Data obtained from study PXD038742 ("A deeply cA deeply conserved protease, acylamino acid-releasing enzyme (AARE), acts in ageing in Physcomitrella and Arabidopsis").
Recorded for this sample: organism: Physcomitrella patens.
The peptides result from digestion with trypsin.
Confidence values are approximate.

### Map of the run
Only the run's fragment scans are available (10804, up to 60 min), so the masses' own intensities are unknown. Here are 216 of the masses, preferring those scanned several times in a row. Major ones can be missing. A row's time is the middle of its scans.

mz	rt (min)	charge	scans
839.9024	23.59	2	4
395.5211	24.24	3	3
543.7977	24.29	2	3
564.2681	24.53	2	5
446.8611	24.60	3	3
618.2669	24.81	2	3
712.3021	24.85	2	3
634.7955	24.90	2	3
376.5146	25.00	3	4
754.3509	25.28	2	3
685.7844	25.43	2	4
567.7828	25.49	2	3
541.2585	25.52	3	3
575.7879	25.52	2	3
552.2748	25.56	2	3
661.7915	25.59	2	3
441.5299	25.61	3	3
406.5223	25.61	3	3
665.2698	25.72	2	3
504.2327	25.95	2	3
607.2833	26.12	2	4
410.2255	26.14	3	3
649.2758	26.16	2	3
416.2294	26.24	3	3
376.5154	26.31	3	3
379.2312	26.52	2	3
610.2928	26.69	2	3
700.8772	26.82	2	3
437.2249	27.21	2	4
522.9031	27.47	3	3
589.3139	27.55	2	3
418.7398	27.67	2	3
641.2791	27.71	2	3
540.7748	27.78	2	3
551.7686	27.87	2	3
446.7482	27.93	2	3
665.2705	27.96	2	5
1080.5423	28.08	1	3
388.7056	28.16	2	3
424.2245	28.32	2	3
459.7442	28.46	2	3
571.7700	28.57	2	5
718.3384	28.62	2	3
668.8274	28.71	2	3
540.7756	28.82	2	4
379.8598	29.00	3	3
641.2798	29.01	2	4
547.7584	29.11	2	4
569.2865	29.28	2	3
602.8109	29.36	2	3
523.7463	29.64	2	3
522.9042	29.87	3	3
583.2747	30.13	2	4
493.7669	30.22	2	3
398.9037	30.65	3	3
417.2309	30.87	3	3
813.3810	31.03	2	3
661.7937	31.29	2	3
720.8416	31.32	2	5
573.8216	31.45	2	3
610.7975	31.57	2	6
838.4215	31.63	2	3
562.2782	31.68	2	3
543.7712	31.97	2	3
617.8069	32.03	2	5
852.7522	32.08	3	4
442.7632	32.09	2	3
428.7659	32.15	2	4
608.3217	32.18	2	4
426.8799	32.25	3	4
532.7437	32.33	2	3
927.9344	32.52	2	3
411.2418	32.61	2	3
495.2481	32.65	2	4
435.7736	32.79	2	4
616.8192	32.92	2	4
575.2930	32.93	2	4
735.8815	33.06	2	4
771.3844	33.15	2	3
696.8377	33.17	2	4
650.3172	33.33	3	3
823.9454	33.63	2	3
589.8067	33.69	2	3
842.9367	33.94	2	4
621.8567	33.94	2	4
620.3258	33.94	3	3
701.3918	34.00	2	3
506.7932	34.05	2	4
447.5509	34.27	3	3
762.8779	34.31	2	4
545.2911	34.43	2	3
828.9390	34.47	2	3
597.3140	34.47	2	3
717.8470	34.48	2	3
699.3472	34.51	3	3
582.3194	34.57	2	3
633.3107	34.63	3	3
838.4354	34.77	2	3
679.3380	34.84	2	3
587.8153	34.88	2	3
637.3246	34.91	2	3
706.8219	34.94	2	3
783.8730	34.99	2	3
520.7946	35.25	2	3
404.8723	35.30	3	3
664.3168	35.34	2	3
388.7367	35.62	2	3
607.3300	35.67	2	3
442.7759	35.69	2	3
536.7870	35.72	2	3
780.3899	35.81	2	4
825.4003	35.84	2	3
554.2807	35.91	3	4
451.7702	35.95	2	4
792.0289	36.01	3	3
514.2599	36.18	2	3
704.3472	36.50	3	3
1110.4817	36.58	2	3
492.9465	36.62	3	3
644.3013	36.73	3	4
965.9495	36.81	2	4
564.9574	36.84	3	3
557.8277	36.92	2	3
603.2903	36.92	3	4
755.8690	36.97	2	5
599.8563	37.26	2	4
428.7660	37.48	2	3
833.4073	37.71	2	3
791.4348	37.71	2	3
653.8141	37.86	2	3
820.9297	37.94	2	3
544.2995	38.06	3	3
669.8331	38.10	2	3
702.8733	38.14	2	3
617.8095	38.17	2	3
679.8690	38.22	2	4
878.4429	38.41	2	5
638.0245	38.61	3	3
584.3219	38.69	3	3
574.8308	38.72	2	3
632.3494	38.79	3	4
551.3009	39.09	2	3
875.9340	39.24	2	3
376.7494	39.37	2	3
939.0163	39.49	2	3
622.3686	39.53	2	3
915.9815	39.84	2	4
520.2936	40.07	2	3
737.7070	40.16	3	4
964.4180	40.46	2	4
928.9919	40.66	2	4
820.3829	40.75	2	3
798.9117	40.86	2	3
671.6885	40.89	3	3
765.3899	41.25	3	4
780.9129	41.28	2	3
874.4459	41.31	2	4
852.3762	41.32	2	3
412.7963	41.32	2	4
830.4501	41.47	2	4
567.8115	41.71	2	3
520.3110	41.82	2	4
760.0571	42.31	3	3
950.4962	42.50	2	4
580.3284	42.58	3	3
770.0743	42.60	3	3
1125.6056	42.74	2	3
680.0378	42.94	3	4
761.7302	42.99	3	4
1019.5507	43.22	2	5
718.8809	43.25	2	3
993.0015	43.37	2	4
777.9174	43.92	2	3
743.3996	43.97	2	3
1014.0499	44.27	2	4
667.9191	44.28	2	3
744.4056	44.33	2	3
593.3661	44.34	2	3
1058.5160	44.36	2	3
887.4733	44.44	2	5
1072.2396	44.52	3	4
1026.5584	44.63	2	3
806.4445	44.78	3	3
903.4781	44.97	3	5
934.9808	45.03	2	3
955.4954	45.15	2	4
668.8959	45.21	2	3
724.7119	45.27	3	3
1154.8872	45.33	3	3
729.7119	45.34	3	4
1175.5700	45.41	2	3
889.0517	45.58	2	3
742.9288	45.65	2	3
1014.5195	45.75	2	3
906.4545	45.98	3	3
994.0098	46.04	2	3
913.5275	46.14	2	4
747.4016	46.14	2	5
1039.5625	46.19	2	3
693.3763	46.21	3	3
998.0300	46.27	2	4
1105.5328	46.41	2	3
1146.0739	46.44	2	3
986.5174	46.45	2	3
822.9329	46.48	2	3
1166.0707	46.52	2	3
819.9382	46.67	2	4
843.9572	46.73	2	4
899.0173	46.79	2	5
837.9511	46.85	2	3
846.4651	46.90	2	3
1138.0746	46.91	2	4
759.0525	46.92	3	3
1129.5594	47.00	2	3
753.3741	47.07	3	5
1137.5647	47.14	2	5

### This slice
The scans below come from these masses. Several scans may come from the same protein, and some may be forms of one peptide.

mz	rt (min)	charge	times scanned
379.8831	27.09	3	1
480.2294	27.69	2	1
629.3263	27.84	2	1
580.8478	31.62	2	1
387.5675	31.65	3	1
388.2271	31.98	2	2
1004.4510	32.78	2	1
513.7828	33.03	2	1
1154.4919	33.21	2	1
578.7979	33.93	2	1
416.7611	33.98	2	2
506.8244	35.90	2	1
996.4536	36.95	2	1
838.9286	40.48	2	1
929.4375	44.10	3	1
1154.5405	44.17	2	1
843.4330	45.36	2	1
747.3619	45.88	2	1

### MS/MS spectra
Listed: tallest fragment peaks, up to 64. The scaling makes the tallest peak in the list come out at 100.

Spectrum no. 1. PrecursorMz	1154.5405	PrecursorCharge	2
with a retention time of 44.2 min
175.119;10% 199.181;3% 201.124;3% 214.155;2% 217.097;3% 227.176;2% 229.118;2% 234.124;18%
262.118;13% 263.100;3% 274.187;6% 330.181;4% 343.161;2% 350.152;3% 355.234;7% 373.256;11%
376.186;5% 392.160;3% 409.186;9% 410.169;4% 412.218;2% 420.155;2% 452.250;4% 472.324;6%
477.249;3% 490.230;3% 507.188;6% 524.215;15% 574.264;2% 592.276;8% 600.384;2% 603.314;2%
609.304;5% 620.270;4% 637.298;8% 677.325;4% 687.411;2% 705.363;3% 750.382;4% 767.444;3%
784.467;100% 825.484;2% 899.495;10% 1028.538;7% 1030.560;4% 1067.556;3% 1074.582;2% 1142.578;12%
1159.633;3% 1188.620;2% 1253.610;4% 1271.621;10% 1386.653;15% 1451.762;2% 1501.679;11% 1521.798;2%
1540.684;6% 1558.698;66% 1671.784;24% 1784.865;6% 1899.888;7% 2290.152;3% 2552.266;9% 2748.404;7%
Best hit: NFFDLLGDDENEDPSQVVVR
Estimated probability: 99%
Protein: Hyaluronan/mRNA-binding protein domain-containing protein (LOC112293191, A9U338, Physcomitrium patens)
Explained peaks: 175.119 [y(1)]; 199.181 [internal LL-CO]; 201.124 [internal DL-CO]; 227.176 [internal LL]; 229.118 [internal DL]; 234.124 [a(2)]; 262.118 [b(2)]; 263.100 [internal FD]; 274.187 [y(2)]; 373.256 [y(3)]; 376.186 [internal FDL]; 392.160 [b(3)-NH3]; 409.186 [b(3)]; 410.169 [internal FFD]; 412.218 [internal PSQV]; 472.324 [y(4)]; 507.188 [b(4)-NH3]; 524.215 [b(4)]; 600.384 [y(5)]; 609.304 [a(5)]; 620.270 [b(5)-NH3]; 637.298 [b(5)]; 687.411 [y(6)]; 750.382 [b(6)]; 767.444 [y(7)-NH3]; 784.467 [y(7)]; 899.495 [y(8)]; 1028.538 [y(9)]; 1142.578 [y(10)]; 1253.610 [y(11)-H2O]; 1271.621 [y(11)]; 1386.653 [y(12)]; 1501.679 [y(13)]; 1540.684 [y(14)-H2O]; 1558.698 [y(14)]; 1671.784 [y(15)]; 1784.865 [y(16)]; 1899.888 [y(17)]

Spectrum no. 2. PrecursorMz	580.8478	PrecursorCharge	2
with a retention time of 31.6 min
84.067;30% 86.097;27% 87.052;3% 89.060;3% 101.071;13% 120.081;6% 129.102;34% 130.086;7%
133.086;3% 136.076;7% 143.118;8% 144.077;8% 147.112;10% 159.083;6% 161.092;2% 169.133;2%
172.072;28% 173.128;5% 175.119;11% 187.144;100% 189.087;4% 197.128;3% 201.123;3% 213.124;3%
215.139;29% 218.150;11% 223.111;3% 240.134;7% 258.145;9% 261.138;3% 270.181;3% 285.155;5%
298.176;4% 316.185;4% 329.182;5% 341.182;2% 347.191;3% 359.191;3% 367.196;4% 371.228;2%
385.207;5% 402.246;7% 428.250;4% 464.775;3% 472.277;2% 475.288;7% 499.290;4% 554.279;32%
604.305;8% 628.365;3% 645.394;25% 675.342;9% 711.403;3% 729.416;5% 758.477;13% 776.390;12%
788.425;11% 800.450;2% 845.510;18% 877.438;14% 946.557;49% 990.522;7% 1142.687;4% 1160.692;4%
Best hit: TLTSLGLKEAK
Estimated probability: 99%
Protein: 50S ribosomal protein L12, chloroplastic (LOC112292996, A0A2K1J6S3, Physcomitrium patens)
Explained peaks: 86.097 [imm(L/I)]; 129.102 [y(1)-H2O]; 130.086 [y(1)-NH3]; 147.112 [y(1)]; 161.092 [internal TS-CO]; 187.144 [a(2)]; 189.087 [internal TS]; 197.128 [b(2)-H2O]; 201.123 [y(2)-NH3]; 215.139 [b(2)]; 218.150 [y(2)]; 240.134 [internal KE-H2O]; 258.145 [internal KE]; 298.176 [b(3)-H2O]; 316.185 [b(3)]; 329.182 [y(3)-H2O]; 347.191 [y(3)]; 359.191 [internal TSLG]; 371.228 [y(7)-NH3^2+]; 385.207 [b(4)-H2O]; 428.250 [internal GLKE]; 464.775 [y(9)-H2O^2+]; 472.277 [b(9)^2+]; 475.288 [y(4)]; 628.365 [y(6)-NH3]; 645.394 [y(6)]; 758.477 [y(7)]; 845.510 [y(8)]; 946.557 [y(9)]; 1160.692 [p]

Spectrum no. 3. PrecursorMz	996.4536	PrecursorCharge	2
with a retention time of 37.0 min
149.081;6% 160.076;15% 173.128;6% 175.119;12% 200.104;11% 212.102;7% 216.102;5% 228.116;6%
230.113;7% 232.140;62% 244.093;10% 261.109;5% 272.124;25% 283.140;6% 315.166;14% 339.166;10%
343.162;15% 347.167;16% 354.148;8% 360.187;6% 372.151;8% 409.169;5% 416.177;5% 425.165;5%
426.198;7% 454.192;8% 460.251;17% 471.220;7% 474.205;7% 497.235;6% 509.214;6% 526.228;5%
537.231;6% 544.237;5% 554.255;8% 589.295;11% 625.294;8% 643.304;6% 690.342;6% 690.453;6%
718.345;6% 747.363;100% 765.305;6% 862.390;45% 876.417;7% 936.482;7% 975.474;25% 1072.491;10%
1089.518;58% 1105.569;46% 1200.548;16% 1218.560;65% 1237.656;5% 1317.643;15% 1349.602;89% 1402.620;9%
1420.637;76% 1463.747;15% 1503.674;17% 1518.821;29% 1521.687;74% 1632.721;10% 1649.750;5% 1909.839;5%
Best hit: VGDAQTAMENLDGTELDGR
Estimated probability: 99%
Protein: RRM domain-containing protein (LOC112276840, A0A2K1IH48, Physcomitrium patens)
Explained peaks: 175.119 [y(1)]; 200.104 [internal AQ]; 212.102 [internal QT-H2O]; 230.113 [internal QT]; 232.140 [y(2)]; 244.093 [internal EN]; 272.124 [b(3)]; 315.166 [a(4)]; 343.162 [b(4)]; 347.167 [y(3)]; 372.151 [internal GDAQ]; 416.177 [internal DAQT]; 454.192 [b(5)-NH3]; 460.251 [y(4)]; 471.220 [b(5)]; 554.255 [b(6)-H2O]; 589.295 [y(5)]; 625.294 [b(7)-H2O]; 643.304 [b(7)]; 690.342 [y(6)]; 747.363 [y(7)]; 862.390 [y(8)]; 975.474 [y(9)]; 1072.491 [y(10)-NH3]; 1089.518 [y(10)]; 1200.548 [y(11)-H2O]; 1218.560 [y(11)]; 1349.602 [y(12)]; 1402.620 [y(13)-H2O]; 1420.637 [y(13)]; 1503.674 [y(14)-H2O]; 1521.687 [y(14)]; 1632.721 [y(15)-NH3]; 1649.750 [y(15)]

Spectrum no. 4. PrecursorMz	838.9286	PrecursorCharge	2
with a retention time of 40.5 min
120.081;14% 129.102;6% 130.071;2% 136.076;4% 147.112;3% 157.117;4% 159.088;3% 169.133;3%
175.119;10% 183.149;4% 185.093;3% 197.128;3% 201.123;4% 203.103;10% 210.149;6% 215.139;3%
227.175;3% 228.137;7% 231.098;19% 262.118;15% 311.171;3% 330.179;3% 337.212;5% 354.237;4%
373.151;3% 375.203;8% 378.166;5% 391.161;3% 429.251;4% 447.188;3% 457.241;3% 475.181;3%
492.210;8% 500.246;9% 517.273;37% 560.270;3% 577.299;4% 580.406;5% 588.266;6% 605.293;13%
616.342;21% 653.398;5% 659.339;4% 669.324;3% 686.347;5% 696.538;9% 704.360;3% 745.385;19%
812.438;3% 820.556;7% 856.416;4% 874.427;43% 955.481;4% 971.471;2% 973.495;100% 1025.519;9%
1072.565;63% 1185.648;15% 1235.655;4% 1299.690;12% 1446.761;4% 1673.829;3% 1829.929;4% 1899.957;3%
Best hit: TEFNLVVEEVPSSAR
Estimated probability: 99%
Protein: 50S ribosomal protein L12, chloroplastic (LOC112292996, A0A2K1J6S3, Physcomitrium patens)
Explained peaks: 120.081 [imm(F)]; 169.133 [internal VP-CO]; 175.119 [y(1)]; 185.093 [internal PS]; 197.128 [internal VP]; 203.103 [a(2)]; 231.098 [b(2)]; 262.118 [internal FN]; 373.151 [internal EFN-H2O]; 375.203 [internal FNL]; 378.166 [b(3)]; 391.161 [internal EFN]; 475.181 [b(4)-NH3]; 492.210 [b(4)]; 500.246 [y(5)-NH3]; 517.273 [y(5)]; 577.299 [a(5)]; 588.266 [b(5)-NH3]; 605.293 [b(5)]; 616.342 [y(6)]; 686.347 [b(6)-H2O]; 704.360 [b(6)]; 745.385 [y(7)]; 856.416 [y(8)-H2O]; 874.427 [y(8)]; 955.481 [y(9)-H2O]; 973.495 [y(9)]; 1072.565 [y(10)]; 1185.648 [y(11)]; 1299.690 [y(12)]; 1446.761 [y(13)]

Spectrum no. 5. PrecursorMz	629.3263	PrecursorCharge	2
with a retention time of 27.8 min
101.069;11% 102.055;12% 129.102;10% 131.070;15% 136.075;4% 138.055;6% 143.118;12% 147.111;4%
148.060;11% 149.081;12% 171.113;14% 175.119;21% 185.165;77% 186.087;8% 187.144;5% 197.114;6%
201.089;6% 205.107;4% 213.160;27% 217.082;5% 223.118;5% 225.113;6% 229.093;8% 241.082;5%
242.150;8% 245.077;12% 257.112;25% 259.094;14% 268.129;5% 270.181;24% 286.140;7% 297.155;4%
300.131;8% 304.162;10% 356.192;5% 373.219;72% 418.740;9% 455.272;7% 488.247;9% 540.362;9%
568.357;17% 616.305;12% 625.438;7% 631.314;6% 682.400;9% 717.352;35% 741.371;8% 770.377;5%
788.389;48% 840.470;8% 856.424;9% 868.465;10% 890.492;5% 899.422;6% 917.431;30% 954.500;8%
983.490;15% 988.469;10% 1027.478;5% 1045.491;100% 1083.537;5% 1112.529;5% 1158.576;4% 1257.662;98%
Best hit: VLGAEATQDPTR
Estimated probability: 99%
Protein: IBB domain-containing protein (LOC112290916, A0A7I4AZP4, Physcomitrium patens)
Explained peaks: 102.055 [imm(E)]; 143.118 [internal LG-CO]; 171.113 [internal LG]; 175.119 [y(1)]; 185.165 [a(2)]; 201.089 [internal AE]; 213.160 [b(2)]; 242.150 [internal LGA]; 270.181 [b(3)]; 356.192 [y(3)-NH3]; 373.219 [y(3)]; 488.247 [y(4)]; 616.305 [y(5)]; 717.352 [y(6)]; 770.377 [y(7)-H2O]; 788.389 [y(7)]; 899.422 [y(8)-H2O]; 917.431 [y(8)]; 988.469 [y(9)]; 1027.478 [y(10)-H2O]; 1045.491 [y(10)]; 1083.537 [b(11)]; 1158.576 [y(11)]
Likely also present: RLNAINGEDEE (2+, m/z 630.30): 148.060 [y(1)]; 455.272 [b(4)]; 568.357 [b(5)]; 682.400 [b(6)]; 868.465 [b(8)]; 983.490 [b(9)]; 1112.529 [b(10)]

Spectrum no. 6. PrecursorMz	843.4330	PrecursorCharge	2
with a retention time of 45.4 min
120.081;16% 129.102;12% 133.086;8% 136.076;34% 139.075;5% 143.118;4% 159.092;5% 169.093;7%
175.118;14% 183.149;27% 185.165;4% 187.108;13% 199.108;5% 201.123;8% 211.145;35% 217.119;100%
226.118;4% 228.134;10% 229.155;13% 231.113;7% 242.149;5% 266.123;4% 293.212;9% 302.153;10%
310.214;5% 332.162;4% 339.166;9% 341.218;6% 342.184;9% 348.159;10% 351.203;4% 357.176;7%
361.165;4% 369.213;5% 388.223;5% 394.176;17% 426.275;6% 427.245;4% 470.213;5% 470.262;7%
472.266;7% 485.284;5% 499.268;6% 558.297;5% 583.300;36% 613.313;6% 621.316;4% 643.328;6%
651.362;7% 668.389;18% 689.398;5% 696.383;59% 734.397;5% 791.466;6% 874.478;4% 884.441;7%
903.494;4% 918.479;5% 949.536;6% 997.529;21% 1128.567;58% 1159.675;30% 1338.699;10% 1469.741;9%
Best hit: LGFHQIPFGMPLMPT
Estimated probability: 99%
Protein: IBB domain-containing protein (LOC112290916, A0A7I4AZP4, Physcomitrium patens)
Explained peaks: 120.081 [imm(F)]; 143.118 [a(2)]; 183.149 [internal IP-CO]; 199.108 [y(2)-H2O]; 211.145 [internal IP]; 217.119 [y(2)]; 242.149 [internal QI]; 266.123 [internal HQ]; 302.153 [internal PFG]; 342.184 [internal MPL]; 348.159 [y(3)]; 470.213 [internal GFHQ]; 499.268 [b(9)^2+]; 558.297 [y(5)]; 583.300 [b(5)]; 613.313 [b(11)^2+]; 643.328 [internal PFGMPL]; 668.389 [a(6)]; 696.383 [b(6)]; 997.529 [b(9)]; 1128.567 [b(10)]; 1338.699 [b(12)]; 1469.741 [b(13)]

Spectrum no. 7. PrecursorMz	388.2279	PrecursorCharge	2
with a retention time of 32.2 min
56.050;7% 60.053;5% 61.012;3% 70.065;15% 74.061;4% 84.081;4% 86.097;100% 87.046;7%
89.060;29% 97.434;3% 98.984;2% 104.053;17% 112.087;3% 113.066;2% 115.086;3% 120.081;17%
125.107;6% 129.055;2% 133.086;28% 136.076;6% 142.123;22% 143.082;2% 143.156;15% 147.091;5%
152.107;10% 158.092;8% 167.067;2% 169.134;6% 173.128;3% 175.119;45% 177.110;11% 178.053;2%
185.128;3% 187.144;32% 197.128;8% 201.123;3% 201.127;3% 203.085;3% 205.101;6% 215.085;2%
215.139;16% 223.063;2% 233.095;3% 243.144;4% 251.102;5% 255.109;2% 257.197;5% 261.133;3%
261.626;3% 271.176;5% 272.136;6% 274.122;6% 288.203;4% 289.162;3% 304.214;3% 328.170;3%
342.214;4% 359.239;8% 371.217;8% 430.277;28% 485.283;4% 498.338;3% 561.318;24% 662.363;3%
Best hit: LTMAALR
Estimated probability: 99%
Protein: NmrA-like domain-containing protein (LOC112278499, A9T4Q1, Physcomitrium patens)
Explained peaks: 74.061 [imm(T)]; 86.097 [imm(L/I)]; 104.053 [imm(M)]; 112.087 [imm(R-NH3)]; 115.086 [internal AA-CO]; 143.082 [internal AA]; 158.092 [y(1)-NH3]; 175.119 [y(1)]; 185.128 [internal AL]; 187.144 [a(2)]; 197.128 [b(2)-H2O]; 203.085 [internal MA]; 205.101 [internal TM-CO]; 215.085 [internal TM-H2O]; 215.139 [b(2)]; 233.095 [internal TM]; 271.176 [y(2)-NH3]; 274.122 [internal MAA]; 288.203 [y(2)]; 328.170 [b(3)-H2O]; 342.214 [y(3)-NH3]; 359.239 [y(3)]; 430.277 [y(4)]; 561.318 [y(5)]; 662.363 [y(6)]

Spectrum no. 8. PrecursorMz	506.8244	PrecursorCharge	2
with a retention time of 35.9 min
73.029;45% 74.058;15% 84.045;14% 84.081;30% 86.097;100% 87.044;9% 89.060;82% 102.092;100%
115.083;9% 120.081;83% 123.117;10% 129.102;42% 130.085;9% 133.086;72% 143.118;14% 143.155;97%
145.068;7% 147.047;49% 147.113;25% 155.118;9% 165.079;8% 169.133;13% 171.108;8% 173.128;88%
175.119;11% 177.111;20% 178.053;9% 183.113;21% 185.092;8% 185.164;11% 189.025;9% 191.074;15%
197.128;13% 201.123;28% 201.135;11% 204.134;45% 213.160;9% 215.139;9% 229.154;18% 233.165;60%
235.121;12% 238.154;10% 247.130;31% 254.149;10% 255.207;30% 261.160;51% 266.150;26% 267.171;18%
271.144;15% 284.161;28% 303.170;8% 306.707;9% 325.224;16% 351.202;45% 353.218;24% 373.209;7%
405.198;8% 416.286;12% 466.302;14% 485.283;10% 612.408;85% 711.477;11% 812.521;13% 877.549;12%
Best hit: VTTVPVGVLK
Estimated probability: 99%
Protein: NmrA-like domain-containing protein (LOC112278499, A9T4Q1, Physcomitrium patens)
Explained peaks: 84.081 [imm(K-NH3)]; 86.097 [imm(L/I)]; 129.102 [y(1)-H2O]; 130.085 [y(1)-NH3]; 147.113 [y(1)]; 173.128 [a(2)]; 183.113 [b(2)-H2O]; 201.123 [b(2)]; 254.149 [internal PVG]; 284.161 [b(3)-H2O]; 306.707 [y(6)^2+]; 353.218 [internal VPVG]; 416.286 [y(4)]; 466.302 [internal PVGVL]; 612.408 [y(6)]; 711.477 [y(7)]; 812.521 [y(8)]

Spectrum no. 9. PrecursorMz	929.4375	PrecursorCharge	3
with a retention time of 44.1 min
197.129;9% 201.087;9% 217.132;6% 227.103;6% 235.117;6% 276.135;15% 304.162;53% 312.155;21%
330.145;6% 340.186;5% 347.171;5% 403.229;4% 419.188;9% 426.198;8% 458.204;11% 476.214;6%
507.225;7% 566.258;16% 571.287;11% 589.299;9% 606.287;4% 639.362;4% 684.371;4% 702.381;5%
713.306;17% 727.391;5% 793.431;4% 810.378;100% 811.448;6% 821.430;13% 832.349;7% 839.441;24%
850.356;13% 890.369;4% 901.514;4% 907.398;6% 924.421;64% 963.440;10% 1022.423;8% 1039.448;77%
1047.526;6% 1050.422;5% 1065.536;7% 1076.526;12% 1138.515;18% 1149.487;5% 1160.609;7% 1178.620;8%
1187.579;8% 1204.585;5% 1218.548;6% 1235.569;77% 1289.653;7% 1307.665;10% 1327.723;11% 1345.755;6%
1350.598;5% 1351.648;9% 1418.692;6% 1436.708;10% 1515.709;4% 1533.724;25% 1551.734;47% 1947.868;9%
Best hit: EAFQILHPELEEDPVDNPFFDER
Estimated probability: 99%
Protein: IBB domain-containing protein (LOC112290916, A0A7I4AZP4, Physcomitrium patens)
Explained peaks: 197.129 [internal PV]; 201.087 [b(2)]; 227.103 [internal PE]; 235.117 [internal HP]; 276.135 [internal FQ]; 304.162 [y(2)]; 312.155 [internal DPV]; 330.145 [b(3)-H2O]; 340.186 [internal PEL]; 347.171 [internal AFQ]; 419.188 [y(3)]; 426.198 [internal PVDN]; 458.204 [b(4)-H2O]; 476.214 [b(4)]; 507.225 [internal PFFD]; 566.258 [y(4)]; 571.287 [b(5)-H2O]; 589.299 [b(5)]; 684.371 [b(6)-H2O]; 702.381 [b(6)]; 810.378 [y(6)]; 811.448 [a(7)]; 821.430 [b(7)-H2O]; 839.441 [b(7)]; 907.398 [y(7)-NH3]; 924.421 [y(7)]; 1022.423 [y(8)-NH3]; 1039.448 [y(8)]; 1047.526 [b(9)-H2O]; 1065.536 [b(9)]; 1138.515 [y(9)]; 1160.609 [b(10)-H2O]; 1178.620 [b(10)]; 1218.548 [y(10)-NH3]; 1235.569 [y(10)]; 1289.653 [b(11)-H2O]; 1307.665 [b(11)]; 1350.598 [y(11)]; 1418.692 [b(12)-H2O]; 1436.708 [b(12)]; 1533.724 [b(13)-H2O]; 1551.734 [b(13)]; 1947.868 [y(16)]

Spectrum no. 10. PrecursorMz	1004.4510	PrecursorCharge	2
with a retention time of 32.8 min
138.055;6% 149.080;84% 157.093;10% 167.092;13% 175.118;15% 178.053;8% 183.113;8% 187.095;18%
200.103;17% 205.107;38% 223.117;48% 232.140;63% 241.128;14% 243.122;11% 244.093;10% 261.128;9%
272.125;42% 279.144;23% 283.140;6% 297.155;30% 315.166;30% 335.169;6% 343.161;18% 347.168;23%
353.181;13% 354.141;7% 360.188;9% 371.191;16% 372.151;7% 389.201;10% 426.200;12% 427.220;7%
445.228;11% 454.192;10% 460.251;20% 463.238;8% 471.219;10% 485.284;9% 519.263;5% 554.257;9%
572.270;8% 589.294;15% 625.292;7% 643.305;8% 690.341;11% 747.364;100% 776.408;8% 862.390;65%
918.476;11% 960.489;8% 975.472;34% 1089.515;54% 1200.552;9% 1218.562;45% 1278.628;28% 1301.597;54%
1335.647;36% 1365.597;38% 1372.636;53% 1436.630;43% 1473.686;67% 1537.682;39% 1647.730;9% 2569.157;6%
Against scan 3, the neutral mass is about 15.99 Da heavier. The peaks in common include scan 3's y(4), y(5), y(6), y(7), y(8), y(9), y(10) and y(11). Shifted by that mass: scan 3's y(12) to 1365.597, y(13) to 1436.630, y(14) to 1537.682.
Best hit: VGDAQTAM[Oxidation]ENLDGTELDGR
Estimated probability: 99%
Protein: RRM domain-containing protein (LOC112276840, A0A2K1IH48, Physcomitrium patens)
Explained peaks: 175.118 [y(1)]; 200.103 [internal AQ]; 232.140 [y(2)]; 244.093 [internal EN]; 272.125 [b(3)]; 315.166 [a(4)]; 343.161 [b(4)]; 347.168 [y(3)]; 372.151 [internal GDAQ]; 454.192 [b(5)-NH3]; 460.251 [y(4)]; 471.219 [b(5)]; 554.257 [b(6)-H2O]; 572.270 [b(6)]; 589.294 [y(5)]; 625.292 [b(7)-H2O]; 643.305 [b(7)]; 690.341 [y(6)]; 747.364 [y(7)]; 862.390 [y(8)]; 975.472 [y(9)]; 1089.515 [y(10)]; 1200.552 [y(11)-H2O]; 1218.562 [y(11)]; 1301.597 [y(12)-CH4SO]; 1365.597 [y(12)]; 1372.636 [y(13)-CH4SO]; 1436.630 [y(13)]; 1473.686 [y(14)-CH4SO]; 1537.682 [y(14)]; 1647.730 [y(15)-H2O]

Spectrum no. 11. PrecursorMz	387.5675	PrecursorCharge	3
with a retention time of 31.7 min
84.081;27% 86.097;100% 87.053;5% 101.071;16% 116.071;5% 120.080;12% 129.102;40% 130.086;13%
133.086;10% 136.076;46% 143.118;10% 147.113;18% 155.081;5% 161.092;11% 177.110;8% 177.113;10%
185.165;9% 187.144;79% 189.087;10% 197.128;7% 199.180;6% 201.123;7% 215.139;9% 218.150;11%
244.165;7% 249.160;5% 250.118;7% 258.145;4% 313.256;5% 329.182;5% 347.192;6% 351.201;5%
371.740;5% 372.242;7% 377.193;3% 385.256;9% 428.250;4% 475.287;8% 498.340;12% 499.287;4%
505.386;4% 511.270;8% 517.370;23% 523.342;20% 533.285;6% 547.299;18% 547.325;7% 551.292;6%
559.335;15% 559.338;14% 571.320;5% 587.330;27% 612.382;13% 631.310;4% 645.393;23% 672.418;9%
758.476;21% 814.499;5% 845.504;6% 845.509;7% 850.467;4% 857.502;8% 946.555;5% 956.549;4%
The same neutral mass as scan 2, in a different charge state and at about the same time. Recurring here: scan 2's y(1), y(2), y(3), y(4), y(6), y(7), y(8) and y(9).
Best hit: TLTSLGLKEAK
Estimated probability: 99%
Protein: 50S ribosomal protein L12, chloroplastic (LOC112292996, A0A2K1J6S3, Physcomitrium patens)
Explained peaks: 84.081 [imm(K-NH3)]; 86.097 [imm(L/I)]; 129.102 [y(1)-H2O]; 130.086 [y(1)-NH3]; 147.113 [y(1)]; 187.144 [a(2)]; 197.128 [b(2)-H2O]; 201.123 [y(2)-NH3]; 215.139 [b(2)]; 218.150 [y(2)]; 258.145 [internal SLG]; 329.182 [y(3)-H2O]; 347.192 [y(3)]; 428.250 [internal GLKE]; 475.287 [y(4)]; 499.287 [b(10)-NH3^2+]; 645.393 [y(6)]; 758.476 [y(7)]; 814.499 [b(8)]; 845.509 [y(8)]; 946.555 [y(9)]

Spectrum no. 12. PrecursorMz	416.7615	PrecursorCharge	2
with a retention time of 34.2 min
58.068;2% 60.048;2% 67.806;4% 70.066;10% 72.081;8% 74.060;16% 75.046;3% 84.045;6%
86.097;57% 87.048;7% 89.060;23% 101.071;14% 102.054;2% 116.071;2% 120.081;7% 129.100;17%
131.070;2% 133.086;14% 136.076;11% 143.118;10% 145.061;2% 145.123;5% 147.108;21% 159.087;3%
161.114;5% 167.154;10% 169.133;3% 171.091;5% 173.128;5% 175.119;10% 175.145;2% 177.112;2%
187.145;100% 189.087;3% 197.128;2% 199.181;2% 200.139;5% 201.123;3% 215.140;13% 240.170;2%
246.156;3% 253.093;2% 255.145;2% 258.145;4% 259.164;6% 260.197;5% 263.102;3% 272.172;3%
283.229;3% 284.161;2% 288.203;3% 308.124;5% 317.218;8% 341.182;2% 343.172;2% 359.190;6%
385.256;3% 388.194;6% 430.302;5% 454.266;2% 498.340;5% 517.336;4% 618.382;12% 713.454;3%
Compared with scan 11, the neutral mass is about 328.17 Da lighter. Recurring here: scan 11's b(2). Moved by the same mass: scan 11's y(6) to 317.218 (y(3) here), y(7) to 430.302 (y(4) here), y(8) to 517.336 (y(5) here), y(9) to 618.382 (y(6) here).
Best hit: TLTSLGLK
Estimated probability: 99%
Protein: 50S ribosomal protein L12, chloroplastic (LOC112292996, A0A2K1J6S3, Physcomitrium patens)
Explained peaks: 74.060 [a(1)]; 86.097 [imm(L/I)]; 129.100 [y(1)-H2O]; 173.128 [internal SL-CO]; 187.145 [a(2)]; 189.087 [internal TS]; 197.128 [b(2)-H2O]; 201.123 [internal SL]; 215.140 [b(2)]; 258.145 [internal SLG]; 260.197 [y(2)]; 317.218 [y(3)]; 359.190 [internal TSLG]; 430.302 [y(4)]; 517.336 [y(5)]; 618.382 [y(6)]; 713.454 [y(7)-H2O]

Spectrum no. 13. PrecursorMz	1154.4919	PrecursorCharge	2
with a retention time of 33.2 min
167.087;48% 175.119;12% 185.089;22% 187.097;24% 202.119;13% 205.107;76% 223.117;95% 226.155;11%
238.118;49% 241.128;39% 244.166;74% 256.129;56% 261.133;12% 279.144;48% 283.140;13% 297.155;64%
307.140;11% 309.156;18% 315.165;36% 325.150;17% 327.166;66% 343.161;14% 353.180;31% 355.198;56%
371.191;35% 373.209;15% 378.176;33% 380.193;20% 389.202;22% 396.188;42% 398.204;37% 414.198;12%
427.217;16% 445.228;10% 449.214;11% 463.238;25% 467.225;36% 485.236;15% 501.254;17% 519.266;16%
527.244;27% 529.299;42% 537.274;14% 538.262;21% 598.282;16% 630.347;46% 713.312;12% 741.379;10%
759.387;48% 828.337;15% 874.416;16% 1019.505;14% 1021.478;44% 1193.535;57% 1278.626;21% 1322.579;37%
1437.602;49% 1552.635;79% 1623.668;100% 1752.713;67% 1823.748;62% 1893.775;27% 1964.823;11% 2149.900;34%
Best hit: SAPSAAAEADDEGDFDETGVEPK
Estimated probability: 99%
Protein: NAC-A/B domain-containing protein (LOC112273615, A0A2K1IUR6, Physcomitrium patens)
Explained peaks: 226.155 [y(2)-H2O]; 238.118 [b(3)-H2O]; 244.166 [y(2)]; 256.129 [b(3)]; 315.165 [a(4)]; 325.150 [b(4)-H2O]; 327.166 [internal APSA]; 343.161 [b(4)]; 355.198 [y(3)-H2O]; 373.209 [y(3)]; 396.188 [b(5)-H2O]; 398.204 [internal PSAAA]; 414.198 [b(5)]; 467.225 [b(6)-H2O]; 485.236 [b(6)]; 527.244 [internal PSAAAE]; 529.299 [y(5)]; 538.262 [b(7)-H2O]; 630.347 [y(6)]; 741.379 [y(7)-H2O]; 759.387 [y(7)]; 874.416 [y(8)]; 1021.478 [y(9)]; 1193.535 [y(11)]; 1322.579 [y(12)]; 1437.602 [y(13)]; 1552.635 [y(14)]; 1623.668 [y(15)]; 1752.713 [y(16)]; 1823.748 [y(17)]; 2149.900 [y(21)]

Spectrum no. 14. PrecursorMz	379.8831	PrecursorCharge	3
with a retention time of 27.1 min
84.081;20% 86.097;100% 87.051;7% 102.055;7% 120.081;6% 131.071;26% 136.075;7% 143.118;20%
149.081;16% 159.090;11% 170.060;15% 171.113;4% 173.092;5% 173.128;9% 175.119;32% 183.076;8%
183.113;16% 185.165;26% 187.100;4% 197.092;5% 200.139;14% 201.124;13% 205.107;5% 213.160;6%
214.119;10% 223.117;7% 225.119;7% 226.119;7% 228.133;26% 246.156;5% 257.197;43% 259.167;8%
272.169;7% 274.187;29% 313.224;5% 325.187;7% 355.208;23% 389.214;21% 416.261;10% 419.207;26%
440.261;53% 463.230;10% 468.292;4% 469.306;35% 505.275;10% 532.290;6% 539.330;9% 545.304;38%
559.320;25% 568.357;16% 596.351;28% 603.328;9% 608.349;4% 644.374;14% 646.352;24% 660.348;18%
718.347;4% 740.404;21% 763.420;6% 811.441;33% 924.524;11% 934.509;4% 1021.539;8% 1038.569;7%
Best hit: VNLAGDKPAPR
Estimated probability: 99%
Protein: RRM domain-containing protein (LOC112276840, A0A2K1IH48, Physcomitrium patens)
Explained peaks: 84.081 [imm(K-NH3)]; 86.097 [imm(L/I)]; 175.119 [y(1)]; 197.092 [b(2)-NH3]; 214.119 [b(2)]; 272.169 [y(2)]; 389.214 [b(8)-H2O^2+]; 440.261 [y(4)]; 568.357 [y(5)]; 740.404 [y(7)]; 811.441 [y(8)]; 924.524 [y(9)]; 1021.539 [y(10)-NH3]; 1038.569 [y(10)]

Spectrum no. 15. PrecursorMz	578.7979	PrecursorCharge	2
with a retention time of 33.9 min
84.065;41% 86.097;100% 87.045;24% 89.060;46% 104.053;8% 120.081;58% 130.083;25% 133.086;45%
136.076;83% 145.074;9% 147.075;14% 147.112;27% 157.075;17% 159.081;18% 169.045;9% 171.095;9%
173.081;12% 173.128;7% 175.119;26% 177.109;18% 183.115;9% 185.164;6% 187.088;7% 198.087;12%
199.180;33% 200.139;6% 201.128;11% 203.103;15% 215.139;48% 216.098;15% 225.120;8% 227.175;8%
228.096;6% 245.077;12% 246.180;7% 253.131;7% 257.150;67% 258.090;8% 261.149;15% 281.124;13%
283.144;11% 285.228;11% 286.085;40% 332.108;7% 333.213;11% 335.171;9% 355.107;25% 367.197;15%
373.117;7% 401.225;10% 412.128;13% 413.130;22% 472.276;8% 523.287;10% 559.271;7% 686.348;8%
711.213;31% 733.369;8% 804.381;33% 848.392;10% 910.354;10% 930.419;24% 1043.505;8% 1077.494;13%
Best hit: ILDEYGVGYK
Estimated probability: 99%
Protein: Glutaredoxin domain-containing protein (LOC112280327, A0A2K1KSZ4, Physcomitrium patens)
Explained peaks: 86.097 [imm(L/I)]; 136.076 [imm(Y)]; 147.112 [y(1)]; 199.180 [a(2)]; 227.175 [b(2)]; 367.197 [y(3)]; 523.287 [y(5)]; 686.348 [y(6)]; 930.419 [y(8)]; 1043.505 [y(9)]

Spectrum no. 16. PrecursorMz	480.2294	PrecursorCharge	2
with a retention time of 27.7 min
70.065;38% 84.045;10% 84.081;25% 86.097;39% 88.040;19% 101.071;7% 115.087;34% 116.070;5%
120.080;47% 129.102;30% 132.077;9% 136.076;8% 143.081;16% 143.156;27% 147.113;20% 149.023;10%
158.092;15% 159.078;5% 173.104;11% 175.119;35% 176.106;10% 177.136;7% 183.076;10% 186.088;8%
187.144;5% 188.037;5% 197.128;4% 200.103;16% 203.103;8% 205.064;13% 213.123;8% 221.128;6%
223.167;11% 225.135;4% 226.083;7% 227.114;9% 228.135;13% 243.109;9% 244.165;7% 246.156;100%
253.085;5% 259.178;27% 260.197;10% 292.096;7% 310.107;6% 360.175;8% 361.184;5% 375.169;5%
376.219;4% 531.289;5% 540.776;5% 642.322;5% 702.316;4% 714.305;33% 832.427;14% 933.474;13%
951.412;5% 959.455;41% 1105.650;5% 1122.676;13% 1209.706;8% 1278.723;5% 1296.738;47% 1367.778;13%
Best hit: no reliable match

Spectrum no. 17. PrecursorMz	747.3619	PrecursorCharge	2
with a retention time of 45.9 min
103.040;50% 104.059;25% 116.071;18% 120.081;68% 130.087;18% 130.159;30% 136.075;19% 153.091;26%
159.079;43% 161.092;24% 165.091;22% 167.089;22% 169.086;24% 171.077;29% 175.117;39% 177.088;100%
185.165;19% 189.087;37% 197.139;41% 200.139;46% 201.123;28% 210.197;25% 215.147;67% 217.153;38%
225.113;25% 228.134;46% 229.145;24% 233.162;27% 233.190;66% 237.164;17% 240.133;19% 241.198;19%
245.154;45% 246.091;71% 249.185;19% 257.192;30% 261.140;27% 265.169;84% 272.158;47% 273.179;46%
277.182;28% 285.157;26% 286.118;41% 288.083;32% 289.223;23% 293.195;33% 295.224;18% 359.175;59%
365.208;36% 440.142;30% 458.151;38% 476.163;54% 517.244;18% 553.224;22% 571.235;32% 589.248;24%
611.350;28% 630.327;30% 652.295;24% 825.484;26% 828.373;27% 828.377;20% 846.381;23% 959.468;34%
Best hit: STDGDIVSAIMNLTG
Estimated probability: 90%
Protein: NAC-A/B domain-containing protein (LOC112273615, A0A2K1IUR6, Physcomitrium patens)
Explained peaks: 159.079 [y(2)-H2O]; 161.092 [a(2)]; 171.077 [b(2)-H2O]; 177.088 [y(2)]; 189.087 [b(2)]; 272.158 [y(3)-H2O]; 288.083 [internal DGD]; 359.175 [internal IMN]; 458.151 [b(5)-H2O]; 476.163 [b(5)]; 517.244 [y(5)-H2O]; 571.235 [b(6)-H2O]; 589.248 [b(6)]; 630.327 [y(6)-H2O]; 828.373 [b(9)-H2O]; 846.381 [b(9)]; 959.468 [b(10)]

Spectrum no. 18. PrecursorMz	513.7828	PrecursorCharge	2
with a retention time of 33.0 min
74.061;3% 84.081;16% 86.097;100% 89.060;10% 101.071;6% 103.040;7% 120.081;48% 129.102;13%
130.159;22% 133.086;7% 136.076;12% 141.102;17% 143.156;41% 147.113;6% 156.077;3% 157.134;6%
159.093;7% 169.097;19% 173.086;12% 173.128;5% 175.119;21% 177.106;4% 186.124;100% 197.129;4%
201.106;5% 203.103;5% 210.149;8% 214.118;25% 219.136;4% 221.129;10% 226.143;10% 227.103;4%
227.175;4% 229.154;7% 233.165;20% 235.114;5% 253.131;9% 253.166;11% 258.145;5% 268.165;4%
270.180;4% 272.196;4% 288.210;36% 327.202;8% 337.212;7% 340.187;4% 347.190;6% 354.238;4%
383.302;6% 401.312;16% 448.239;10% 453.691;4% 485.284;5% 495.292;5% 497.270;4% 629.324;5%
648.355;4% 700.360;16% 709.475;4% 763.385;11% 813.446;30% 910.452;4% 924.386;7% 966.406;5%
Best hit: NVLADPELR
Estimated probability: 45%
Protein: Glutaredoxin domain-containing protein (LOC112280327, A0A2K1KSZ4, Physcomitrium patens), if the peptide is right
Explained peaks: 86.097 [imm(L/I)]; 175.119 [y(1)]; 186.124 [a(2)]; 214.118 [b(2)]; 327.202 [b(3)]; 340.187 [internal PEL]; 497.270 [y(4)-NH3]; 629.324 [y(5)]; 700.360 [y(6)]; 813.446 [y(7)]
Likely also present: IFDSITAEK (2+, m/z 512.27): 147.113 [y(1)]; 347.190 [y(3)]; 448.239 [y(4)]; 648.355 [y(6)]; 763.385 [y(7)]; 910.452 [y(8)]

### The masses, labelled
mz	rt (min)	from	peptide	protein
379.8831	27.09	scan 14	VNLAGDKPAPR	RRM domain-containing protein (A0A2K1IH48)
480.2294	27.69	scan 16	unknown	-
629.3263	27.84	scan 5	VLGAEATQDPTR	IBB domain-containing protein (A0A7I4AZP4)
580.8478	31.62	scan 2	TLTSLGLKEAK	50S ribosomal protein L12, chloroplastic (A0A2K1J6S3)
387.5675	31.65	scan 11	TLTSLGLKEAK	50S ribosomal protein L12, chloroplastic (A0A2K1J6S3)
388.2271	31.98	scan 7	LTMAALR	NmrA-like domain-containing protein (A9T4Q1)
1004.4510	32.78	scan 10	VGDAQTAM[Oxidation]ENLDGTELDGR	RRM domain-containing protein (A0A2K1IH48)
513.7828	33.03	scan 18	NVLADPELR (only a guess)	Glutaredoxin domain-containing protein (A0A2K1KSZ4), if the peptide is right
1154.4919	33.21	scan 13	SAPSAAAEADDEGDFDETGVEPK	NAC-A/B domain-containing protein (A0A2K1IUR6)
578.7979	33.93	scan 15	ILDEYGVGYK	Glutaredoxin domain-containing protein (A0A2K1KSZ4)
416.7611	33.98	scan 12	TLTSLGLK	50S ribosomal protein L12, chloroplastic (A0A2K1J6S3)
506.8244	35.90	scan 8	VTTVPVGVLK	NmrA-like domain-containing protein (A9T4Q1)
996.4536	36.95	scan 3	VGDAQTAMENLDGTELDGR	RRM domain-containing protein (A0A2K1IH48)
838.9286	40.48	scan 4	TEFNLVVEEVPSSAR	50S ribosomal protein L12, chloroplastic (A0A2K1J6S3)
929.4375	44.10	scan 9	EAFQILHPELEEDPVDNPFFDER	IBB domain-containing protein (A0A7I4AZP4)
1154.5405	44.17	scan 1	NFFDLLGDDENEDPSQVVVR	Hyaluronan/mRNA-binding protein domain-containing protein (A9U338)
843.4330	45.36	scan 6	LGFHQIPFGMPLMPT	IBB domain-containing protein (A0A7I4AZP4)
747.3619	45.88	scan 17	STDGDIVSAIMNLTG	NAC-A/B domain-containing protein (A0A2K1IUR6)

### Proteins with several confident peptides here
- Scans 2, 4, 11 and 12: 3 peptides of 50S ribosomal protein L12, chloroplastic (LOC112292996, A0A2K1J6S3, Physcomitrium patens). These scans cover residues 120-134 and 143-153 of its 189 residues.
- Scans 3, 10 and 14: 2 peptides of RRM domain-containing protein (LOC112276840, A0A2K1IH48, Physcomitrium patens). These scans cover residues 338-356 and 467-477 of its 478 residues.
- Scans 5, 6 and 9: 3 peptides of IBB domain-containing protein (LOC112290916, A0A7I4AZP4, Physcomitrium patens). These scans cover residues 263-277, 334-356 and 538-549 of its 731 residues.
- Scans 7 and 8: 2 peptides of NmrA-like domain-containing protein (LOC112278499, A9T4Q1, Physcomitrium patens). These scans cover residues 288-294 and 330-339 of its 420 residues.
- Scans 13 and 17: 2 peptides of NAC-A/B domain-containing protein (LOC112273615, A0A2K1IUR6, Physcomitrium patens). These scans cover residues 152-174 and 196-210 of its 210 residues.